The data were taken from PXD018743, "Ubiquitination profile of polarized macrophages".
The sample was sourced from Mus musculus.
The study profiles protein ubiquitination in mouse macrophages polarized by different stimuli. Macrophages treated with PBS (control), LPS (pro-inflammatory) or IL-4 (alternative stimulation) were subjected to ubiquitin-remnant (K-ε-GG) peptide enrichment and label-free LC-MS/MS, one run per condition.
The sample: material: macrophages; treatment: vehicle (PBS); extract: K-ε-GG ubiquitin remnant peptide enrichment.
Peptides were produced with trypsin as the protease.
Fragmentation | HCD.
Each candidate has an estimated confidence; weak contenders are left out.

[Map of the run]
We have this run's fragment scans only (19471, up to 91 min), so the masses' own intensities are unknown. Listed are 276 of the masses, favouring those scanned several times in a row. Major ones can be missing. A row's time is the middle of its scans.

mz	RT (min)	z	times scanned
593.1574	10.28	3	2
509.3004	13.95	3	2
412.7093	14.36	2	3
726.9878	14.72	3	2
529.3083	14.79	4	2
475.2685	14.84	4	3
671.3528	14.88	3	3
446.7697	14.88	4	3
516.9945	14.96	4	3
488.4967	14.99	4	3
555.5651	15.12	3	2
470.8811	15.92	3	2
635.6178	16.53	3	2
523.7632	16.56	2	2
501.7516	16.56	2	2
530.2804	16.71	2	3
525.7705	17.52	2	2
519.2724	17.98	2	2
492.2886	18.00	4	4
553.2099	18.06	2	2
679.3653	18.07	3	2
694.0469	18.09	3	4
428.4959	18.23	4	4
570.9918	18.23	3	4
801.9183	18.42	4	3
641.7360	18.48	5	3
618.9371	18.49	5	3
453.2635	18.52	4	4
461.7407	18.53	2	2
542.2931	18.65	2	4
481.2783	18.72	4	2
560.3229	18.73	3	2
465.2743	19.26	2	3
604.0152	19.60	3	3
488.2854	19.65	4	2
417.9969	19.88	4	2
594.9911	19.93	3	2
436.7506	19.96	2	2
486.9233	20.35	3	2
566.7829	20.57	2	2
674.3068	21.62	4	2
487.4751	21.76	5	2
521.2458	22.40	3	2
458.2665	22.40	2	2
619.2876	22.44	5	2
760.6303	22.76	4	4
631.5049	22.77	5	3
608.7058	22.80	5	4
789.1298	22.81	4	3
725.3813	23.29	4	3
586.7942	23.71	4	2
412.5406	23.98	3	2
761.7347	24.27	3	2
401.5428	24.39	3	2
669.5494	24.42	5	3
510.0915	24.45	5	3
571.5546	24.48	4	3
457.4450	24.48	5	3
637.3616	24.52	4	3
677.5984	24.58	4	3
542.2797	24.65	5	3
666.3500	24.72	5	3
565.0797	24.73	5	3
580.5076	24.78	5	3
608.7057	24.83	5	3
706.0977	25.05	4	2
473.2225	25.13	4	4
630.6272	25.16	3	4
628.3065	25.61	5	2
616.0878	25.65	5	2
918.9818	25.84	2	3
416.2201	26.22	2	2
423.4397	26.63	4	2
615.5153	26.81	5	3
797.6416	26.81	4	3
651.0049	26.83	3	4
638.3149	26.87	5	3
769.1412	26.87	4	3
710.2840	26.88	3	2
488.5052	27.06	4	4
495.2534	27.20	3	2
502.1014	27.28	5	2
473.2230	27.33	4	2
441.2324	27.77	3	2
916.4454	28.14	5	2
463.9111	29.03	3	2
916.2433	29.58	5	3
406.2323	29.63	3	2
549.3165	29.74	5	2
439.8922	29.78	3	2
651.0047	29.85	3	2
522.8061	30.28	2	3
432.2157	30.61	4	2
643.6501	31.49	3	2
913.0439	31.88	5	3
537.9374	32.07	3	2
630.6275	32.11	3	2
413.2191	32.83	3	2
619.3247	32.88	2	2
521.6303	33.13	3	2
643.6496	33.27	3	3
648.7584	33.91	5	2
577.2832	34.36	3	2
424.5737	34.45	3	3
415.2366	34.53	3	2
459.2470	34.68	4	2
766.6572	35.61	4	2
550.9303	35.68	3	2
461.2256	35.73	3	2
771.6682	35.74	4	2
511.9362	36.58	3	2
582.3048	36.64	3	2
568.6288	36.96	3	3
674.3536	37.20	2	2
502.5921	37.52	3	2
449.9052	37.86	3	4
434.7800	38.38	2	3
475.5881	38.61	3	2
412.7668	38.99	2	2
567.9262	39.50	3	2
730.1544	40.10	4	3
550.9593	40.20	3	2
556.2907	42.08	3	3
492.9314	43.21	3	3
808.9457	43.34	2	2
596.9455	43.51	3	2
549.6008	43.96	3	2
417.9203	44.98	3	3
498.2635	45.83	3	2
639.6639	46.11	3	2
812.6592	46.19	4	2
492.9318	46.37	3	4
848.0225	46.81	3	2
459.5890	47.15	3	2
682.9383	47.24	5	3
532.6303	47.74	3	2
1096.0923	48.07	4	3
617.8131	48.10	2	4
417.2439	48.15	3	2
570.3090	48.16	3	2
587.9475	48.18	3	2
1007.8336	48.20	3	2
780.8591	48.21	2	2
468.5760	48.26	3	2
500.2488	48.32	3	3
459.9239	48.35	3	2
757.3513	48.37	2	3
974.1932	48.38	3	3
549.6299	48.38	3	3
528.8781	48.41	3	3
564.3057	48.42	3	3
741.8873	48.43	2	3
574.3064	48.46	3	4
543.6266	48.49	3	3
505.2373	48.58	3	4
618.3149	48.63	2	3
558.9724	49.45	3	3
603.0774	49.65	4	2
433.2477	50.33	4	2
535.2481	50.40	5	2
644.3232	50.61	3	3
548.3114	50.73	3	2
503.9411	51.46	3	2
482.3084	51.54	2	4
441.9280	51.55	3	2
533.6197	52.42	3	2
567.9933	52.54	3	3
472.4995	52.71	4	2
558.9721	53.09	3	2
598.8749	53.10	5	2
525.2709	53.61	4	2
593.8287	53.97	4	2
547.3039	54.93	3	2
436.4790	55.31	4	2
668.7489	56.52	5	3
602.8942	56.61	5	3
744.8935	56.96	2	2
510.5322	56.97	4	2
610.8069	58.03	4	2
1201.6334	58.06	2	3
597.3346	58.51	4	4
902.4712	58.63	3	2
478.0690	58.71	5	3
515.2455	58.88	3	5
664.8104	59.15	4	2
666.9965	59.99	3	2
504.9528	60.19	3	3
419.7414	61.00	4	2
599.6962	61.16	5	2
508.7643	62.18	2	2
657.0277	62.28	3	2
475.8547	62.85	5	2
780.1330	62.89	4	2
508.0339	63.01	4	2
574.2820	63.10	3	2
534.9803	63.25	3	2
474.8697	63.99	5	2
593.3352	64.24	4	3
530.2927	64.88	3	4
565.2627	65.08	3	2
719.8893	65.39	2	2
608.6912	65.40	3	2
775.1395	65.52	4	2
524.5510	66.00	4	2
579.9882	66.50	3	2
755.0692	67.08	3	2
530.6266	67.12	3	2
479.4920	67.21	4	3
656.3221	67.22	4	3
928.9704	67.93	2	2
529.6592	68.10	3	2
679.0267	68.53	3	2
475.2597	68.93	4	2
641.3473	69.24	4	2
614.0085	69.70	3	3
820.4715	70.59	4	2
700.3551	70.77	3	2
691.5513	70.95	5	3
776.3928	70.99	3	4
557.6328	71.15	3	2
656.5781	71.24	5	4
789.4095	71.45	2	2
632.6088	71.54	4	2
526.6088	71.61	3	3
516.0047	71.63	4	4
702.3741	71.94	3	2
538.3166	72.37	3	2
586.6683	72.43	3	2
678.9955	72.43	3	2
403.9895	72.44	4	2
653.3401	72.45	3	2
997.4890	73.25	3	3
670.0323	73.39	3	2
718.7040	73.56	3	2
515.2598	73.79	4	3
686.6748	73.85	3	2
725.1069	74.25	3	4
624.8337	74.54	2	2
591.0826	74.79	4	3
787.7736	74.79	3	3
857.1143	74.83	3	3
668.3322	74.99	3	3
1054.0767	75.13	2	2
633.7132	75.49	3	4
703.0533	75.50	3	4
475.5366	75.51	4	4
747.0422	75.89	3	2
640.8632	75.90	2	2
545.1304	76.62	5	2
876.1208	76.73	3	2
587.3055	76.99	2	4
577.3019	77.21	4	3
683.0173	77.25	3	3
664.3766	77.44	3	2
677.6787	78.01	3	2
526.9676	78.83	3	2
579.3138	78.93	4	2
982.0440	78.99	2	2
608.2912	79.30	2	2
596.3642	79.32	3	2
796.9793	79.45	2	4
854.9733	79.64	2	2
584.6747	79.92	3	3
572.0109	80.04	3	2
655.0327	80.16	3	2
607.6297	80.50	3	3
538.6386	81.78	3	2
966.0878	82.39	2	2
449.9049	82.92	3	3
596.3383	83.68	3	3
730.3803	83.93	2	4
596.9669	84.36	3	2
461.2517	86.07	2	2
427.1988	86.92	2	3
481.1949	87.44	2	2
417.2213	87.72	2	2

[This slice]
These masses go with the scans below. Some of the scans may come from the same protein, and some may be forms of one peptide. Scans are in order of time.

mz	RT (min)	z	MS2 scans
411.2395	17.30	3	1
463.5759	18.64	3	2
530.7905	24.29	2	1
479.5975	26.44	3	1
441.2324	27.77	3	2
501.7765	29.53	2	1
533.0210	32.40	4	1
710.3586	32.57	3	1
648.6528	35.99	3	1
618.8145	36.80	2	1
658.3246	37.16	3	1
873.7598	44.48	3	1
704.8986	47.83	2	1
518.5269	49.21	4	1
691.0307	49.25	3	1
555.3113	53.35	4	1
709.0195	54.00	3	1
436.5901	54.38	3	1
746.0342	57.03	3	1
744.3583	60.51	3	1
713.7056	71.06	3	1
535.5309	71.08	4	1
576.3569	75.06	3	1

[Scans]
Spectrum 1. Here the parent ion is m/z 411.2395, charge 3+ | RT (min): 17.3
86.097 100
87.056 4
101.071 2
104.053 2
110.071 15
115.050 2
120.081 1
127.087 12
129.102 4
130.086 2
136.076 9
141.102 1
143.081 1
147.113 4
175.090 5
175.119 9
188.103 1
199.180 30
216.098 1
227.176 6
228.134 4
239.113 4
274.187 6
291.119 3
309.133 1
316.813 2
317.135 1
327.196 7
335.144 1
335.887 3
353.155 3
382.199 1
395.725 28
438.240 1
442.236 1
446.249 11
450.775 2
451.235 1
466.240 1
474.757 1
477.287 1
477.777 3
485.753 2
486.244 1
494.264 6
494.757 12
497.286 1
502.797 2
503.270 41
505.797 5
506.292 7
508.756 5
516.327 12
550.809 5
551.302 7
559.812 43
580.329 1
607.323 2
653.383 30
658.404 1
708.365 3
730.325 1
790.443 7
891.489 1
Assignment: LLNTHHK[GG]VR (firm)
Interpreted peaks: imm L/I at 86.097 | imm N at 87.056 | imm H at 110.071 | y1 at 175.119 | int(NT-CO) at 188.103 | a2 at 199.180 | int(NT) at 216.098 | b2 at 227.176 | int(LN) at 228.134 | int(TH) at 239.113 | y2 at 274.187 | y4++ at 327.196 | int(NTH-H2O) at 335.144 | int(NTH) at 353.155 | y5++ at 395.725 | y6++ at 446.249 | int(LNTH) at 466.240 | y7-H2O++ at 494.264 | y7-NH3++ at 494.757 | y7++ at 503.270 | y3 at 516.327 | y8-H2O++ at 550.809 | y8-NH3++ at 551.302 | y8++ at 559.812 | y4 at 653.383 | y5 at 790.443 | y6 at 891.489

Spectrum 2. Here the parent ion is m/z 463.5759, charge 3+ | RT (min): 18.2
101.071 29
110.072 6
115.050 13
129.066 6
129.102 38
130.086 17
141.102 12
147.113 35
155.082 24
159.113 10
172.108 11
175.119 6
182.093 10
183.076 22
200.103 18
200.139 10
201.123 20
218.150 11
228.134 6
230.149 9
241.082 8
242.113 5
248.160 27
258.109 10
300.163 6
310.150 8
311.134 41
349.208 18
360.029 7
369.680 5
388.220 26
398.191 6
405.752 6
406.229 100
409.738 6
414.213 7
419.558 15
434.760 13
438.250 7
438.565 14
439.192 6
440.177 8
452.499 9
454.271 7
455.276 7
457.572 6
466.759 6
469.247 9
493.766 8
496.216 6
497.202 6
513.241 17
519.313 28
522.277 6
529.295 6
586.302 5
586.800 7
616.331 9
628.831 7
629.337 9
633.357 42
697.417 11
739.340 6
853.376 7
Assignment: QAQEGK[GG]NIGTTK (firm)
Interpreted peaks: a1 at 101.071 | y1-H2O at 129.102 | y1-NH3 at 130.086 | y1 at 147.113 | a2 at 172.108 | b2-H2O at 182.093 | b2-NH3 at 183.076 | b2 at 200.103 | int(NI-CO) at 200.139 | int(NI) at 228.134 | y2-H2O at 230.149 | y2 at 248.160 | int(QE) at 258.109 | a3 at 300.163 | b3-H2O at 310.150 | b3-NH3 at 311.134 | y3 at 349.208 | b6-H2O++ at 369.680 | y4-H2O at 388.220 | y4 at 406.229 | y7++ at 438.250 | b4-H2O at 439.192 | b4-NH3 at 440.177 | prec-H2O+++ at 457.572 | y8++ at 466.759 | b5-H2O at 496.216 | b5-NH3 at 497.202 | y5 at 519.313 | y9-H2O++ at 522.277 | y10-H2O++ at 586.302 | y10-NH3++ at 586.800 | y6-NH3 at 616.331 | y6 at 633.357 | b6-NH3 at 739.340 | b7-NH3 at 853.376

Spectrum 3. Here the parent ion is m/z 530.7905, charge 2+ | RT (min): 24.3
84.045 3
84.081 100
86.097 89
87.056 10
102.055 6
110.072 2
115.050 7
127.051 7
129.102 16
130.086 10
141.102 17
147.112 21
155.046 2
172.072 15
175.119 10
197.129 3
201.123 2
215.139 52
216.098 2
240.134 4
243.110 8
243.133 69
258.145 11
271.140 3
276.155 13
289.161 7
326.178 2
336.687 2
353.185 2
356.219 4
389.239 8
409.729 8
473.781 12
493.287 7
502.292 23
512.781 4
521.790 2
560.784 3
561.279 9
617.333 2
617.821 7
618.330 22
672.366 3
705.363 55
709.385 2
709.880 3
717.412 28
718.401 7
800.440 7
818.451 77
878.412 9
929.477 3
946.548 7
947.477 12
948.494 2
Assignment: LELSSK[GG]NR (good)
Interpreted peaks: imm E-H2O at 84.045 | imm L/I at 86.097 | imm N at 87.056 | imm E at 102.055 | y1 at 175.119 | int(LS) at 201.123 | a2 at 215.139 | b2 at 243.133 | y2 at 289.161 | y5++ at 353.185 | b3 at 356.219 | y6++ at 409.729 | prec-H2O++ at 521.790 | y4 at 618.330 | y5 at 705.363 | y6-H2O at 800.440 | y6 at 818.451 | y7-H2O at 929.477 | y7 at 947.477

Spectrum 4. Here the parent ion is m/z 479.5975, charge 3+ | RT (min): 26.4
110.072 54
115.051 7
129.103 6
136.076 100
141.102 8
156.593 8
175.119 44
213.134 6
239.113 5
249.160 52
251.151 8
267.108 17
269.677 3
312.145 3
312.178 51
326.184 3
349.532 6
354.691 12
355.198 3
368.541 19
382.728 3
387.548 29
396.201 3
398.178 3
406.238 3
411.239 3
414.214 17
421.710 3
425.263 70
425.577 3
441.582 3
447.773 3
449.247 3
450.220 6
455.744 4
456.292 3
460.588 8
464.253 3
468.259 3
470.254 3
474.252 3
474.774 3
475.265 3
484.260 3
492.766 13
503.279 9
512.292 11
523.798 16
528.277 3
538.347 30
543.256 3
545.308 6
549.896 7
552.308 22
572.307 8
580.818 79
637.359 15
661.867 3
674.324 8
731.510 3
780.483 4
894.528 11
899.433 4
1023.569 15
Assignment: YLHENK[GG]IIHR (firm)
Interpreted peaks: imm H at 110.072 | imm Y at 136.076 | y2++ at 156.593 | y1 at 175.119 | y3++ at 213.134 | int(HE-CO) at 239.113 | a2 at 249.160 | int(LH) at 251.151 | int(HE) at 267.108 | y4++ at 269.677 | y2 at 312.178 | y8+++ at 387.548 | b3-H2O at 396.201 | b3 at 414.214 | y3 at 425.263 | b6++ at 450.220 | y7-H2O++ at 503.279 | y7++ at 512.292 | y4 at 538.347 | b4 at 543.256 | y8-NH3++ at 572.307 | y8++ at 580.818 | y9++ at 637.359 | y5 at 780.483 | y6 at 894.528 | b6 at 899.433 | y7 at 1023.569

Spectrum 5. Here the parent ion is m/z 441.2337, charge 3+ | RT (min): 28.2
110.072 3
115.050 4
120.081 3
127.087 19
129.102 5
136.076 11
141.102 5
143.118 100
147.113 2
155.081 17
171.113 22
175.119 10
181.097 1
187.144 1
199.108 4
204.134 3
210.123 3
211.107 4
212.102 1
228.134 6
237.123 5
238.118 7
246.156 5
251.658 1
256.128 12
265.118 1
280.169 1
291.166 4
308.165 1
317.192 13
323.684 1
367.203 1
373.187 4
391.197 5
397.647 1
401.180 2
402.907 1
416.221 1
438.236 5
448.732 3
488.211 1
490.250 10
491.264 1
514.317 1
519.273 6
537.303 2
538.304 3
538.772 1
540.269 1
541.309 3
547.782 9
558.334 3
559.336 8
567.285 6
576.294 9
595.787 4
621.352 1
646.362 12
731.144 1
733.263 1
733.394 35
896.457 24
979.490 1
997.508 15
Assignment: GIGPTYSSK[GG]AAR (firm)
Interpreted peaks: int(GP-CO) at 127.087 | imm Y at 136.076 | a2 at 143.118 | int(GP) at 155.081 | b2 at 171.113 | y1 at 175.119 | int(PT-H2O) at 181.097 | int(PT) at 199.108 | b3-H2O at 210.123 | b3 at 228.134 | int(TY-CO) at 237.123 | int(GPT-H2O) at 238.118 | y2 at 246.156 | int(GPT) at 256.128 | int(TY) at 265.118 | y4++ at 280.169 | y3 at 317.192 | y5++ at 323.684 | y6++ at 367.203 | y7++ at 448.732 | y8-H2O++ at 490.250 | b10++ at 538.772 | y9++ at 547.782 | y4 at 559.336 | y10-H2O++ at 567.285 | y10++ at 576.294 | y5 at 646.362 | y6 at 733.394 | y7 at 896.457 | y8-H2O at 979.490 | y8 at 997.508

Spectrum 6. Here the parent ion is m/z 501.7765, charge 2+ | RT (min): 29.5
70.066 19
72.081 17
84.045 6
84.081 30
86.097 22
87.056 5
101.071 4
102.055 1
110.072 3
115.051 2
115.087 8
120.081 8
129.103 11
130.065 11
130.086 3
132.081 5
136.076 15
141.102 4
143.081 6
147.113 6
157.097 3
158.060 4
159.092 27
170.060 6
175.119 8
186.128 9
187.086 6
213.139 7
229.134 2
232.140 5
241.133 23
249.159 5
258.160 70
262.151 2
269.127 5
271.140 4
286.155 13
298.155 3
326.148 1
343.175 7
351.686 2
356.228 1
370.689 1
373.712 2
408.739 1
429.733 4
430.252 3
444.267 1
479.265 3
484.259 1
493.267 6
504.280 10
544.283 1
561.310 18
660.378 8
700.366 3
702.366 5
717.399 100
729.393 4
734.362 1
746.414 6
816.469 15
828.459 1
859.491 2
Assignment: WVGVGK[GG]SR (firm)
Interpreted peaks: imm V at 72.081 | int(VG-CO) at 129.103 | int(VG) at 157.097 | imm W at 159.092 | y1 at 175.119 | a2 at 258.160 | y2 at 262.151 | b2 at 286.155 | b3 at 343.175 | y7++ at 408.739 | prec-NH3++ at 493.267 | y4-NH3 at 544.283 | y4 at 561.310 | y5 at 660.378 | y6-NH3 at 700.366 | y6 at 717.399 | y7 at 816.469

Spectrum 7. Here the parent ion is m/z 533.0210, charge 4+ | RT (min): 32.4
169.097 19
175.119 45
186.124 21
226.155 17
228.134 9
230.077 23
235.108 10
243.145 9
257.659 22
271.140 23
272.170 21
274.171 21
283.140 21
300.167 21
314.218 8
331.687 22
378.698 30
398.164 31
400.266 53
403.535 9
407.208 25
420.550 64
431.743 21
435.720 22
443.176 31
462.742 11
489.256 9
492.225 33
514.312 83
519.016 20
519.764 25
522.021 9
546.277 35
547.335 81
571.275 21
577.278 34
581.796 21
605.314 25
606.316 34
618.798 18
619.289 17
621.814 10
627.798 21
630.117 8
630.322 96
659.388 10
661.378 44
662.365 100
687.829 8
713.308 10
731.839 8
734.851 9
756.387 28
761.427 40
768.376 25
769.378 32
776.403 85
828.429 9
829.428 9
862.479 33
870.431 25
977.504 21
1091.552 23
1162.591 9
Assignment: GK[GG]KPTEDPANDTVDFPKR (fair); or GKK[GG]PTEDPANDTVDFPKR (speculative)
Localization is not certain.
Interpreted peaks (best match): int(PA) at 169.097 | y1 at 175.119 | int(KP) at 226.155 | int(ND) at 230.077 | a2 at 272.170 | y4++ at 274.171 | b2-NH3 at 283.140 | b2 at 300.167 | y5++ at 331.687 | int(DPAN) at 398.164 | y3 at 400.266 | y11+++ at 420.550 | y7++ at 431.743 | b7++ at 435.720 | int(PTED) at 443.176 | y8++ at 489.256 | b9++ at 519.764 | y9++ at 546.277 | y4 at 547.335 | b15+++ at 577.278 | y10++ at 581.796 | y11-NH3++ at 621.814 | y11++ at 630.322 | y5 at 662.365 | y6 at 761.427 | y7 at 862.479 | b7 at 870.431 | y8 at 977.504 | y9 at 1091.552 | y10 at 1162.591

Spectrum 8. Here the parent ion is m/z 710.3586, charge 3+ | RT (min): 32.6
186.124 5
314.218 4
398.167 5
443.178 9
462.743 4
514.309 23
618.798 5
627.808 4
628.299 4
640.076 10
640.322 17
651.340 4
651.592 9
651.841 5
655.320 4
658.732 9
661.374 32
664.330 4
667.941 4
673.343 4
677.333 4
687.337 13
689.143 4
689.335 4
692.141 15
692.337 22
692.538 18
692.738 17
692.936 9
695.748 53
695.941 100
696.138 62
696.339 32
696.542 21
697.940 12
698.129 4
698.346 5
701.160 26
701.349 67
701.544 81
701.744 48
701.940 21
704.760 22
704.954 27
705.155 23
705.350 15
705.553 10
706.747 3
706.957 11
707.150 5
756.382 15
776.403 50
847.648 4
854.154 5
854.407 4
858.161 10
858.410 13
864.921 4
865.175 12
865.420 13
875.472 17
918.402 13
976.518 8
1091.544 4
Assignment: GKKPTEDPANDTVDFPK[GG]R (firm)
Interpreted peaks: b2 at 186.124 | b3 at 314.218 | b9++ at 462.743 | y3 at 514.309 | b12-H2O++ at 618.798 | y4 at 661.374 | b13++ at 677.333 | y11++ at 687.337 | b7 at 756.382 | y5 at 776.403 | y6 at 875.472 | y7 at 976.518 | y8 at 1091.544

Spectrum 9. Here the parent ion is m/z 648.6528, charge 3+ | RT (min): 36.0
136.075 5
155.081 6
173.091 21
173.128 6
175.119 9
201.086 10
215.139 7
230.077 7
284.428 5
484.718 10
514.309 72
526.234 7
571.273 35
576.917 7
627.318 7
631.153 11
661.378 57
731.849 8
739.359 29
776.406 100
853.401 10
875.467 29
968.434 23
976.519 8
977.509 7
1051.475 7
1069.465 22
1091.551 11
Compared with scan 8, this peptide measures about 185.12 Da lighter. The peaks in common include that scan's y3, y4, y5, y6, y7 and y8. Shifted by that mass: scan 8's b7 to 571.273 (b5 here).
Assignment: KPTEDPANDTVDFPK[GG]R (firm)
Interpreted peaks: y1 at 175.119 | int(ND) at 230.077 | b9++ at 484.718 | y3 at 514.309 | b10-H2O++ at 526.234 | b5 at 571.273 | y4 at 661.378 | b7 at 739.359 | y5 at 776.406 | b8 at 853.401 | y6 at 875.467 | b9 at 968.434 | y7 at 976.519 | b10-H2O at 1051.475 | b10 at 1069.465 | y8 at 1091.551

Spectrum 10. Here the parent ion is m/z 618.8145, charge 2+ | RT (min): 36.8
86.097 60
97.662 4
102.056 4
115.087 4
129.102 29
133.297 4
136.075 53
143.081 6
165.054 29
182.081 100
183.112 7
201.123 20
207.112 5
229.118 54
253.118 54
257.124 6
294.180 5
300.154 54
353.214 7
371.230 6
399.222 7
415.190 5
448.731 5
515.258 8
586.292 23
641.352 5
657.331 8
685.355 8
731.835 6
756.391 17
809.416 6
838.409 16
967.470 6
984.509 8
Assignment: LDAVK[GG]SNAAAY (firm)
Interpreted peaks: imm L/I at 86.097 | int(AA-CO) at 115.087 | imm Y at 136.075 | int(AA) at 143.081 | y1 at 182.081 | a2 at 201.123 | b2 at 229.118 | y2 at 253.118 | int(NAA) at 257.124 | b3 at 300.154 | a4 at 371.230 | b4 at 399.222 | int(K[GG]SNA) at 515.258 | y7 at 838.409 | b9 at 984.509

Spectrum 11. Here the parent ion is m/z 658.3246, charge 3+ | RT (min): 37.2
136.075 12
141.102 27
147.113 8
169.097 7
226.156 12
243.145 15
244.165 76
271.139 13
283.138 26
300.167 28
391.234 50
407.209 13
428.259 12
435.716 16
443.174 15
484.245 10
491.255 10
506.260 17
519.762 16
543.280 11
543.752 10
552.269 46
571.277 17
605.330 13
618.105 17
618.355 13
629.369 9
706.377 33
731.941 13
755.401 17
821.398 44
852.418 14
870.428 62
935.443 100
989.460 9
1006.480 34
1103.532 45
Assignment: GK[GG]KPTEDPANDTVDFPK (good); or GKK[GG]PTEDPANDTVDFPK (speculative)
Localization is not certain.
Interpreted peaks (best match): int(PA-CO) at 141.102 | y1 at 147.113 | int(PA) at 169.097 | y2-H2O at 226.156 | y2 at 244.165 | b2-NH3 at 283.138 | b2 at 300.167 | y3 at 391.234 | b3 at 428.259 | b7++ at 435.716 | int(PTED) at 443.174 | b8++ at 484.245 | y4 at 506.260 | b9++ at 519.762 | y10-NH3++ at 543.752 | y10++ at 552.269 | y5 at 605.330 | y6 at 706.377 | b6 at 755.401 | y7 at 821.398 | b7-H2O at 852.418 | b7 at 870.428 | y8 at 935.443 | y9-NH3 at 989.460 | y9 at 1006.480 | y10 at 1103.532

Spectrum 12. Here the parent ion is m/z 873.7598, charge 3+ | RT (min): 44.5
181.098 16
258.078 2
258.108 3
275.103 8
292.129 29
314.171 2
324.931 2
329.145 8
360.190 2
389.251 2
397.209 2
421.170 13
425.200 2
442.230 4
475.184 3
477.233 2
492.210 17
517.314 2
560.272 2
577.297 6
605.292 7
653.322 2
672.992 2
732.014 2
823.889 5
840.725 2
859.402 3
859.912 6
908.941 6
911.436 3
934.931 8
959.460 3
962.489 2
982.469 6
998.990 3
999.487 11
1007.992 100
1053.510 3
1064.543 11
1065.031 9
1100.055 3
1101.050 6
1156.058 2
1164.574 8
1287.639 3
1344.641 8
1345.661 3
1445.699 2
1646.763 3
Assignment: YQEALPTVANSTGPHAASC[Carbamidomethyl]FGAK[GG]K (firm)
Interpreted peaks: int(QE) at 258.108 | b2-NH3 at 275.103 | b2 at 292.129 | int(EAL) at 314.171 | int(QEA) at 329.145 | y2 at 389.251 | b3 at 421.170 | int(QEAL) at 442.230 | b4-NH3 at 475.184 | b4 at 492.210 | y4 at 517.314 | a5 at 577.297 | b5 at 605.292 | y15++ at 823.889 | y16++ at 859.402 | y16++ isotope at 859.912 | y17++ at 908.941 | y7 at 911.436 | y18++ at 959.460 | y8 at 982.469 | y19-H2O++ at 998.990 | y19-NH3++ at 999.487 | y19++ at 1007.992 | y9 at 1053.510 | y20++ at 1064.543 | y21++ at 1100.055 | y22-NH3++ at 1156.058 | y22++ at 1164.574 | y11 at 1287.639 | y12 at 1344.641 | y13 at 1445.699 | y15 at 1646.763

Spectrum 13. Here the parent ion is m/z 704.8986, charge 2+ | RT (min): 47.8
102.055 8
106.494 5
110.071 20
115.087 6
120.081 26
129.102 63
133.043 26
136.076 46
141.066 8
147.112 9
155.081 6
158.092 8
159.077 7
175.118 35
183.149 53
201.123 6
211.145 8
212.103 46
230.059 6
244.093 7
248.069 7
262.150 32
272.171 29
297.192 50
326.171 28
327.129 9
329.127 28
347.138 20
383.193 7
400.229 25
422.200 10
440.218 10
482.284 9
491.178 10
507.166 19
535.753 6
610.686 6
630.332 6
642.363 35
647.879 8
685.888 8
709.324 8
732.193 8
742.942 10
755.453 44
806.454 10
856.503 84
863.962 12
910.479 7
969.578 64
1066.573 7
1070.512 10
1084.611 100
Assignment: GGPIDLTLK[GG]QPR (firm)
Interpreted peaks: int(GP) at 155.081 | y1-NH3 at 158.092 | y1 at 175.118 | int(PI-CO) at 183.149 | int(PI) at 211.145 | b3 at 212.103 | y2 at 272.171 | int(PID) at 326.171 | int(GPID) at 383.193 | y3 at 400.229 | b5-H2O at 422.200 | b5 at 440.218 | y4 at 642.363 | y10++ at 647.879 | y5 at 755.453 | y6 at 856.503 | y7 at 969.578 | y8 at 1084.611

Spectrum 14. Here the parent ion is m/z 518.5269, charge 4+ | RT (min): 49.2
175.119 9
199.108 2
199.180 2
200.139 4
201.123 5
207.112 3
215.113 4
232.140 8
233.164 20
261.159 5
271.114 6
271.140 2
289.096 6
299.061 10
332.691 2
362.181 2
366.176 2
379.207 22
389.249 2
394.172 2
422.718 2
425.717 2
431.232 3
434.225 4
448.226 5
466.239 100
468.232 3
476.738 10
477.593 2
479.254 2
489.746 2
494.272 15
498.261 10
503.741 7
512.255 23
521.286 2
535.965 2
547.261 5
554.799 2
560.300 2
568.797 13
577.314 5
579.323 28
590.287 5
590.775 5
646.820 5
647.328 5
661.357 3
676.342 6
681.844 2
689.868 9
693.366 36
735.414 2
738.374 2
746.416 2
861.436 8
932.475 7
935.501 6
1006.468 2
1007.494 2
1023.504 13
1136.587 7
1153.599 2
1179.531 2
Assignment: KEVHLGAC[Carbamidomethyl]GALK[GG]NISFGR (firm)
Interpreted peaks: y1 at 175.119 | int(IS) at 201.123 | y2-NH3 at 215.113 | y2 at 232.140 | int(GAC[Carbamidomethyl]) at 289.096 | b6++ at 332.691 | y3-NH3 at 362.181 | int(EVH) at 366.176 | y3 at 379.207 | b8++ at 448.226 | y4 at 466.239 | b9++ at 476.738 | b4 at 494.272 | b13+++ at 498.261 | b10-NH3++ at 503.741 | b10++ at 512.255 | b11++ at 568.797 | y5 at 579.323 | y6-NH3 at 676.342 | b12++ at 689.868 | y6 at 693.366 | b7 at 735.414 | b13-NH3++ at 738.374 | y7 at 935.501 | b10-NH3 at 1006.468 | b10 at 1023.504 | b11 at 1136.587

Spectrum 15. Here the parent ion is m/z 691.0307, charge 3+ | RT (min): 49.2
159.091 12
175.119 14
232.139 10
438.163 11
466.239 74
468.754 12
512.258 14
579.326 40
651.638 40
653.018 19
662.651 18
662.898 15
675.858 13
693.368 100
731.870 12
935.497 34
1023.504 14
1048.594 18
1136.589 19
Same neutral mass as scan 14, in a different charge state and at about the same time. Recurring here: scan 14's b10++, b11, y1, y2, y4, y5, y6 and y7.
Assignment: KEVHLGAC[Carbamidomethyl]GALK[GG]NISFGR (good)
Interpreted peaks: y1 at 175.119 | y2 at 232.139 | y4 at 466.239 | b10++ at 512.258 | y5 at 579.326 | y6 at 693.368 | y7 at 935.497 | b10 at 1023.504 | y8 at 1048.594 | b11 at 1136.589

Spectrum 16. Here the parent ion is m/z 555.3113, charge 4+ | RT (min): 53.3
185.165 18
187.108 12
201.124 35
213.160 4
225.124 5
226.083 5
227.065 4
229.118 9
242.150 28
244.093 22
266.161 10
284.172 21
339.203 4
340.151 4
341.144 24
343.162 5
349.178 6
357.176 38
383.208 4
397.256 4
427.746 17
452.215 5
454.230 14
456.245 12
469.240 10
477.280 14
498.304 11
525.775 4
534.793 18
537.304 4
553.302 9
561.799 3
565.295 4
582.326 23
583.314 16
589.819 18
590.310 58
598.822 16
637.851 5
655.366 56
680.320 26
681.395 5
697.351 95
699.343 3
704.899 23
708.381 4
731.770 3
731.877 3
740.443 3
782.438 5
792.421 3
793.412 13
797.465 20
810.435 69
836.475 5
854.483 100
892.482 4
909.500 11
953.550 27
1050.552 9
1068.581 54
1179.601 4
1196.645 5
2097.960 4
Assignment: DLKPENIVLQDVGGK[GG]TIHK (firm)
Interpreted peaks: int(IV-CO) at 185.165 | a2 at 201.124 | int(IV) at 213.160 | int(EN-H2O) at 226.083 | b2 at 229.118 | int(LQ) at 242.150 | int(EN) at 244.093 | y2-H2O at 266.161 | y2 at 284.172 | b3-H2O at 339.203 | int(PEN) at 341.144 | int(QDV) at 343.162 | b6++ at 349.178 | int(ENI) at 357.176 | y3 at 397.256 | y7++ at 427.746 | int(PENI) at 454.230 | int(ENIV) at 456.245 | int(KPEN) at 469.240 | y8++ at 477.280 | y4 at 498.304 | y9++ at 534.793 | int(PENIV) at 553.302 | b5-H2O at 565.295 | b5 at 583.314 | y10-H2O++ at 589.819 | y10-NH3++ at 590.310 | y10++ at 598.822 | y11++ at 655.366 | b6-NH3 at 680.320 | b6 at 697.351 | y12++ at 704.899 | y5 at 740.443 | a7 at 782.438 | b7-H2O at 792.421 | b7-NH3 at 793.412 | y6 at 797.465 | b7 at 810.435 | y7-H2O at 836.475 | y7 at 854.483 | b8-NH3 at 892.482 | b8 at 909.500 | y8 at 953.550 | y9 at 1068.581 | y10-NH3 at 1179.601 | y10 at 1196.645

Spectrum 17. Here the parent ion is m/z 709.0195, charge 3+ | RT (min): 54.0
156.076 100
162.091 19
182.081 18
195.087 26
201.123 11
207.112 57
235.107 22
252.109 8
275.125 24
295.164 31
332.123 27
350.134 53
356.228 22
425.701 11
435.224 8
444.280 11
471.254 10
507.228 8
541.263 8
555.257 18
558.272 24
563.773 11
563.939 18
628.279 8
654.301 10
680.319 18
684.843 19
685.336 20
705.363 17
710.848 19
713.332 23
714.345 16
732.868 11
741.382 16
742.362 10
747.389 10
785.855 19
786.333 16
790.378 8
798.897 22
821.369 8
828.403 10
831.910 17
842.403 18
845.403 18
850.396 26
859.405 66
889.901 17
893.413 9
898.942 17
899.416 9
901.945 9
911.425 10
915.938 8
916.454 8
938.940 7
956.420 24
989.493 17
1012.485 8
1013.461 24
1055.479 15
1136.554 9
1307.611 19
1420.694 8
Assignment: FSDLK[GG]LNGPQDHNHLLY (firm)
Interpreted peaks: y1 at 182.081 | a2 at 207.112 | b2 at 235.107 | y2 at 295.164 | b3-H2O at 332.123 | b3 at 350.134 | int(DLK[GG]) at 471.254 | y11++ at 654.301 | b5 at 705.363 | y12++ at 710.848 | y13++ at 831.910 | b14-H2O++ at 850.396 | b14++ at 859.405 | y7-H2O at 893.413 | y7 at 911.425 | b15++ at 915.938 | b8 at 989.493 | y9 at 1136.554 | y11 at 1307.611 | y12 at 1420.694

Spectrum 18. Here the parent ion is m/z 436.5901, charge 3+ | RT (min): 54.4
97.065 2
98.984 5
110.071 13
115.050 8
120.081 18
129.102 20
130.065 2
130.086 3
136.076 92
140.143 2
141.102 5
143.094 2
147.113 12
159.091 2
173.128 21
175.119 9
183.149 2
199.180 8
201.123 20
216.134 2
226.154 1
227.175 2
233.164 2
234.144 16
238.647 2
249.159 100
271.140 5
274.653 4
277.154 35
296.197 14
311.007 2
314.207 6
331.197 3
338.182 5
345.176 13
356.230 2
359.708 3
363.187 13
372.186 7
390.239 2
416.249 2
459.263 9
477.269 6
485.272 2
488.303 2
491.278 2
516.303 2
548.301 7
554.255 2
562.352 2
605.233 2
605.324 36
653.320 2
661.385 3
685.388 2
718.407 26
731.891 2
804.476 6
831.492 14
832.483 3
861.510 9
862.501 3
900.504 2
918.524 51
Assignment: IYISLLK[GG]ESK (firm)
Interpreted peaks: y1-H2O at 129.102 | y1-NH3 at 130.086 | imm Y at 136.076 | y1 at 147.113 | int(IS-CO) at 173.128 | int(LL-CO) at 199.180 | int(IS) at 201.123 | y2-H2O at 216.134 | int(LL) at 227.175 | y2 at 234.144 | a2 at 249.159 | b2 at 277.154 | int(ISL-H2O) at 296.197 | int(ISL) at 314.207 | y3-H2O at 345.176 | int(LK[GG]) at 356.230 | y5++ at 359.708 | y3 at 363.187 | int(K[GG]E) at 372.186 | b3 at 390.239 | y6++ at 416.249 | b4-H2O at 459.263 | b4 at 477.269 | int(LK[GG]E) at 485.272 | y8++ at 516.303 | y4 at 605.324 | y5 at 718.407 | y6 at 831.492 | y7 at 918.524

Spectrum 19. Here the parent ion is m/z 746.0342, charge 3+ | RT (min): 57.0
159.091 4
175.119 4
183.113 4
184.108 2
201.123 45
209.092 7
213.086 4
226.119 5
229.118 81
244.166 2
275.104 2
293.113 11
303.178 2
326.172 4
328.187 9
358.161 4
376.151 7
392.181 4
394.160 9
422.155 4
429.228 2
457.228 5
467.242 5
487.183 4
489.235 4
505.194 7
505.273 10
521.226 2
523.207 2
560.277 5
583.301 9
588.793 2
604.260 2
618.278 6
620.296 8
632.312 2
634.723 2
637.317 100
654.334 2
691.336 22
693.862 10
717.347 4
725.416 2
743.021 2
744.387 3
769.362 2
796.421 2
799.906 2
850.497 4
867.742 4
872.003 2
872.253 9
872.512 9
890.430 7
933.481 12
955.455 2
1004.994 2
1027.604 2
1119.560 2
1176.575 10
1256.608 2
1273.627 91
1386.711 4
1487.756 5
Assignment: VEVEYETLPGWK[GG]ADTTGAR (firm)
Interpreted peaks: imm W at 159.091 | y1 at 175.119 | a2 at 201.123 | b2 at 229.118 | int(EY-H2O) at 275.104 | int(EY) at 293.113 | y3 at 303.178 | b3 at 328.187 | int(EVE) at 358.161 | int(YET-H2O) at 376.151 | int(VEY) at 392.181 | int(YET) at 394.160 | int(EYE) at 422.155 | b4 at 457.228 | y8++ at 467.242 | y5 at 505.273 | int(EVEY) at 521.226 | int(EYET) at 523.207 | y9++ at 560.277 | int(PGWK[GG]) at 583.301 | y10++ at 588.793 | b5 at 620.296 | y11++ at 637.317 | int(PGWK[GG]A) at 654.334 | y7 at 691.336 | y12++ at 693.862 | y13++ at 744.387 | int(PGWK[GG]AD) at 769.362 | b13-H2O++ at 799.906 | y15++ at 890.430 | y8 at 933.481 | y9 at 1119.560 | y10 at 1176.575 | y11-NH3 at 1256.608 | y11 at 1273.627 | y12 at 1386.711 | y13 at 1487.756

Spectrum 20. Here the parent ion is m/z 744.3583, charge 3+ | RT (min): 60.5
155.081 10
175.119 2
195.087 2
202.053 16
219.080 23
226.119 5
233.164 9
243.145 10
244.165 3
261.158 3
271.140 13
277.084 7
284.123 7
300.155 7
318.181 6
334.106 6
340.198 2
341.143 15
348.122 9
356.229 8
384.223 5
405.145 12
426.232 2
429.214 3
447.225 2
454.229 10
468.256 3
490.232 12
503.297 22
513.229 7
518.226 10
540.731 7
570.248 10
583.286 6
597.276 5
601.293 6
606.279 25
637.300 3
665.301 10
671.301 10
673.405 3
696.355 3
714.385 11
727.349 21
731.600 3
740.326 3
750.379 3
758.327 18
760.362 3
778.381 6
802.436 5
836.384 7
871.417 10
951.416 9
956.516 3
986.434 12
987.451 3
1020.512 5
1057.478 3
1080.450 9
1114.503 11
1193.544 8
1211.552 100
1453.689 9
Assignment: AM[Oxidation]EGIFIK[GG]PGADLSTGHDEL (firm)
Interpreted peaks: b2-CH4SO at 155.081 | int(GH) at 195.087 | b2 at 219.080 | int(PGA) at 226.119 | int(IF-CO) at 233.164 | int(IF) at 261.158 | int(M[Oxidation]E) at 277.084 | b3-CH4SO at 284.123 | int(EGI) at 300.155 | int(GIF) at 318.181 | int(M[Oxidation]EG) at 334.106 | int(K[GG]P) at 340.198 | b4-CH4SO at 341.143 | b3 at 348.122 | int(IK[GG]) at 356.229 | b4 at 405.145 | int(EGIF) at 447.225 | b5-CH4SO at 454.229 | int(K[GG]PGA) at 468.256 | a5 at 490.232 | int(FIK[GG]) at 503.297 | y4 at 513.229 | b5 at 518.226 | y5 at 570.248 | y12-H2O++ at 597.276 | b6-CH4SO at 601.293 | y12++ at 606.279 | a6 at 637.300 | b6 at 665.301 | y6 at 671.301 | b7-CH4SO at 714.385 | y13++ at 727.349 | y7-H2O at 740.326 | y7 at 758.327 | b7-H2O at 760.362 | b7 at 778.381 | y8 at 871.417 | b8-CH4SO at 956.516 | y9 at 986.434 | b8 at 1020.512 | y10 at 1057.478 | y11 at 1114.503 | y12-H2O at 1193.544 | y12 at 1211.552 | y13 at 1453.689

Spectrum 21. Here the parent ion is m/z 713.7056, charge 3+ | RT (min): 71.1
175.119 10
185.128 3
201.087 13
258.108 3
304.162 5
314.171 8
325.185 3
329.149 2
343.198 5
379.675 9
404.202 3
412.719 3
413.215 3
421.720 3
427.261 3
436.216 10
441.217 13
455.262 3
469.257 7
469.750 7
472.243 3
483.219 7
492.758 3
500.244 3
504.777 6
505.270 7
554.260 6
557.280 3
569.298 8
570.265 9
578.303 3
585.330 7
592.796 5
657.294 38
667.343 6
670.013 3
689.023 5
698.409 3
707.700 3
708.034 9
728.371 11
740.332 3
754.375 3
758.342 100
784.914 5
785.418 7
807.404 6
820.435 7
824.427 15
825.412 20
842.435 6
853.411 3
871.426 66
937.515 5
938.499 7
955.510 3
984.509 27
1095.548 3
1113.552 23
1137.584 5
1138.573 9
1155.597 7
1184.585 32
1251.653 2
Assignment: QEK[GG]ALSAIAELLTSEHER (firm)
Interpreted peaks: y1 at 175.119 | int(AL) at 185.128 | int(AE) at 201.087 | b2 at 258.108 | y2 at 304.162 | int(IAE) at 314.171 | y5++ at 329.149 | int(ALSA) at 343.198 | y6++ at 379.675 | b7-H2O++ at 412.719 | b7++ at 421.720 | y7++ at 436.216 | y3 at 441.217 | b8-H2O++ at 469.257 | b8-NH3++ at 469.750 | b3-NH3 at 483.219 | y8++ at 492.758 | b3 at 500.244 | b9-H2O++ at 504.777 | b9-NH3++ at 505.270 | b4-NH3 at 554.260 | y9++ at 557.280 | b10-H2O++ at 569.298 | y4 at 570.265 | b10++ at 578.303 | y10++ at 592.796 | y5 at 657.294 | b5-NH3 at 667.343 | prec-H2O+++ at 707.700 | prec-NH3+++ at 708.034 | y13++ at 728.371 | y6-H2O at 740.332 | b6-NH3 at 754.375 | y6 at 758.342 | y14++ at 784.914 | b14++ at 785.418 | y15++ at 820.435 | b7-H2O at 824.427 | b7-NH3 at 825.412 | b7 at 842.435 | y7-H2O at 853.411 | y7 at 871.426 | b8-H2O at 937.515 | b8-NH3 at 938.499 | b8 at 955.510 | y8 at 984.509 | y9-H2O at 1095.548 | y9 at 1113.552 | b10-H2O at 1137.584 | b10-NH3 at 1138.573 | b10 at 1155.597 | y10 at 1184.585 | b11-NH3 at 1251.653

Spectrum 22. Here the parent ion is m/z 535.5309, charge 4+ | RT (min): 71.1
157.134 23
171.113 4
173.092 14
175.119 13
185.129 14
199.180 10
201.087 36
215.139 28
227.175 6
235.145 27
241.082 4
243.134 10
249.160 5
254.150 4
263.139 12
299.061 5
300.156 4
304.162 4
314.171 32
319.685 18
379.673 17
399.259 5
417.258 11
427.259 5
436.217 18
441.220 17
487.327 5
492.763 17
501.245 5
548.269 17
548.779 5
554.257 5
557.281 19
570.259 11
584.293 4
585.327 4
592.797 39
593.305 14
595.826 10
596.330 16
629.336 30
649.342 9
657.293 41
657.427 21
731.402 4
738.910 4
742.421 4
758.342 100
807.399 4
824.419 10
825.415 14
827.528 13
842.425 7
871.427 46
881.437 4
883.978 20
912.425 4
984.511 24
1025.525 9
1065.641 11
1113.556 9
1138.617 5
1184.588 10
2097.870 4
Same neutral mass as scan 21, at another charge and at about the same time. Shared peaks include that scan's y7, y7++, y8, y8++, y9, y9++, y10 and y10++.
Assignment: QEK[GG]ALSAIAELLTSEHER (firm)
Interpreted peaks: int(AL-CO) at 157.134 | int(AE-CO) at 173.092 | y1 at 175.119 | int(AL) at 185.129 | int(LL-CO) at 199.180 | int(AE) at 201.087 | int(LT) at 215.139 | int(LL) at 227.175 | b2-NH3 at 241.082 | int(EL) at 243.134 | y2 at 304.162 | int(IAE) at 314.171 | y6++ at 379.673 | y7++ at 436.217 | y3 at 441.220 | y8++ at 492.763 | y9-H2O++ at 548.269 | b4-NH3 at 554.257 | y9++ at 557.281 | y4 at 570.259 | y10-NH3++ at 584.293 | y10++ at 592.797 | y11++ at 649.342 | y5 at 657.293 | y6 at 758.342 | b7-H2O at 824.419 | b7-NH3 at 825.415 | y7 at 871.427 | y8 at 984.511 | y9 at 1113.556 | y10 at 1184.588

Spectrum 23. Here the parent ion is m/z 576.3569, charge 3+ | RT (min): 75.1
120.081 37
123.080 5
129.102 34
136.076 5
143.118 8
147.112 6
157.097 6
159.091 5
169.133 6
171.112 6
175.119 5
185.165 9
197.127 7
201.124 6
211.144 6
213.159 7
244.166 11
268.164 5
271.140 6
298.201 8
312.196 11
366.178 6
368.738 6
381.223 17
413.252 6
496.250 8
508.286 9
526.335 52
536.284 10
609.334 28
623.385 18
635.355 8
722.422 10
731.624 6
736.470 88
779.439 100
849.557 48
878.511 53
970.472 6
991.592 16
Assignment: LK[GG]GIPILVGLLDHPK (firm)
Interpreted peaks: y1-H2O at 129.102 | int(GI-CO) at 143.118 | y1 at 147.112 | int(VG) at 157.097 | int(GI) at 171.112 | int(LV-CO) at 185.165 | int(IP) at 211.144 | int(LV) at 213.159 | y2 at 244.166 | int(GIP) at 268.164 | b5++ at 312.196 | int(LDH) at 366.178 | b6++ at 368.738 | y3 at 381.223 | b3 at 413.252 | y4 at 496.250 | b4 at 526.335 | y5 at 609.334 | b5 at 623.385 | y6 at 722.422 | b6 at 736.470 | y7 at 779.439 | b7 at 849.557 | y8 at 878.511 | y9 at 991.592

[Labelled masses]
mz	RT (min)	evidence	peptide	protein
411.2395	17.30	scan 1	LLNTHHK[GG]VR	Sdf2l1
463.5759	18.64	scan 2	QAQEGK[GG]NIGTTK	Adss1
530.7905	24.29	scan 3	LELSSK[GG]NR	Chuk
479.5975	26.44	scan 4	YLHENK[GG]IIHR	Chuk
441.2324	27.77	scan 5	GIGPTYSSK[GG]AAR	Adss1
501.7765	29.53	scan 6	WVGVGK[GG]SR	Adss1
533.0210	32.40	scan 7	GK[GG]KPTEDPANDTVDFPKR (site uncertain)	Ctnnd1
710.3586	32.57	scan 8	GKKPTEDPANDTVDFPK[GG]R	Ctnnd1
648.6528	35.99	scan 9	KPTEDPANDTVDFPK[GG]R	Ctnnd1
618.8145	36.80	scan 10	LDAVK[GG]SNAAAY	Ctnnd1
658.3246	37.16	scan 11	GK[GG]KPTEDPANDTVDFPK (site uncertain)	Ctnnd1
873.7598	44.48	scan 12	YQEALPTVANSTGPHAASC[Carbamidomethyl]FGAK[GG]K	Ctnnd1
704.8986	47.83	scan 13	GGPIDLTLK[GG]QPR	Chuk
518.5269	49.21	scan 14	KEVHLGAC[Carbamidomethyl]GALK[GG]NISFGR	Ctnnd1
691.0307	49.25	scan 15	KEVHLGAC[Carbamidomethyl]GALK[GG]NISFGR	Ctnnd1
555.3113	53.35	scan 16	DLKPENIVLQDVGGK[GG]TIHK	Chuk
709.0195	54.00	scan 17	FSDLK[GG]LNGPQDHNHLLY	Ctnnd1
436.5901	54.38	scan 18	IYISLLK[GG]ESK	Ctnnd1
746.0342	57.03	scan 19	VEVEYETLPGWK[GG]ADTTGAR	Adss1
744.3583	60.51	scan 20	AM[Oxidation]EGIFIK[GG]PGADLSTGHDEL	Sdf2l1
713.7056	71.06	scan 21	QEK[GG]ALSAIAELLTSEHER	Ctnnd1
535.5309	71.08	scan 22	QEK[GG]ALSAIAELLTSEHER	Ctnnd1
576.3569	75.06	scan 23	LK[GG]GIPILVGLLDHPK	Ctnnd1

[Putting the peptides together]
- Scans 1 and 20: 2 peptides of Stromal cell-derived factor 2-like protein 1 (Sdf2l1, Q9ESP1). These scans cover residues 44-52 and 202-221 of its 221 residues.
- Scans 2, 5, 6 and 19: 4 peptides of Adenylosuccinate synthetase isozyme 1 (Adss1, P28650). These scans cover residues 153-164, 166-177, 399-417 and 443-450 of its 457 residues.
- Scans 3, 4, 13 and 16: 4 peptides of Inhibitor of nuclear factor kappa-B kinase subunit alpha (Chuk, Q60680). These scans cover residues 48-55, 134-162 and 288-299 of its 745 residues.
- Scans 7, 8, 9, 10, 11, 12, 14, 15, 17, 18, 21, 22 and 23: 10 peptides of Catenin delta-1 (Ctnnd1, P30999). These scans cover residues 80-96, 379-389, 407-439, 600-623, 632-649, 667-676 and 708-725 of its 938 residues.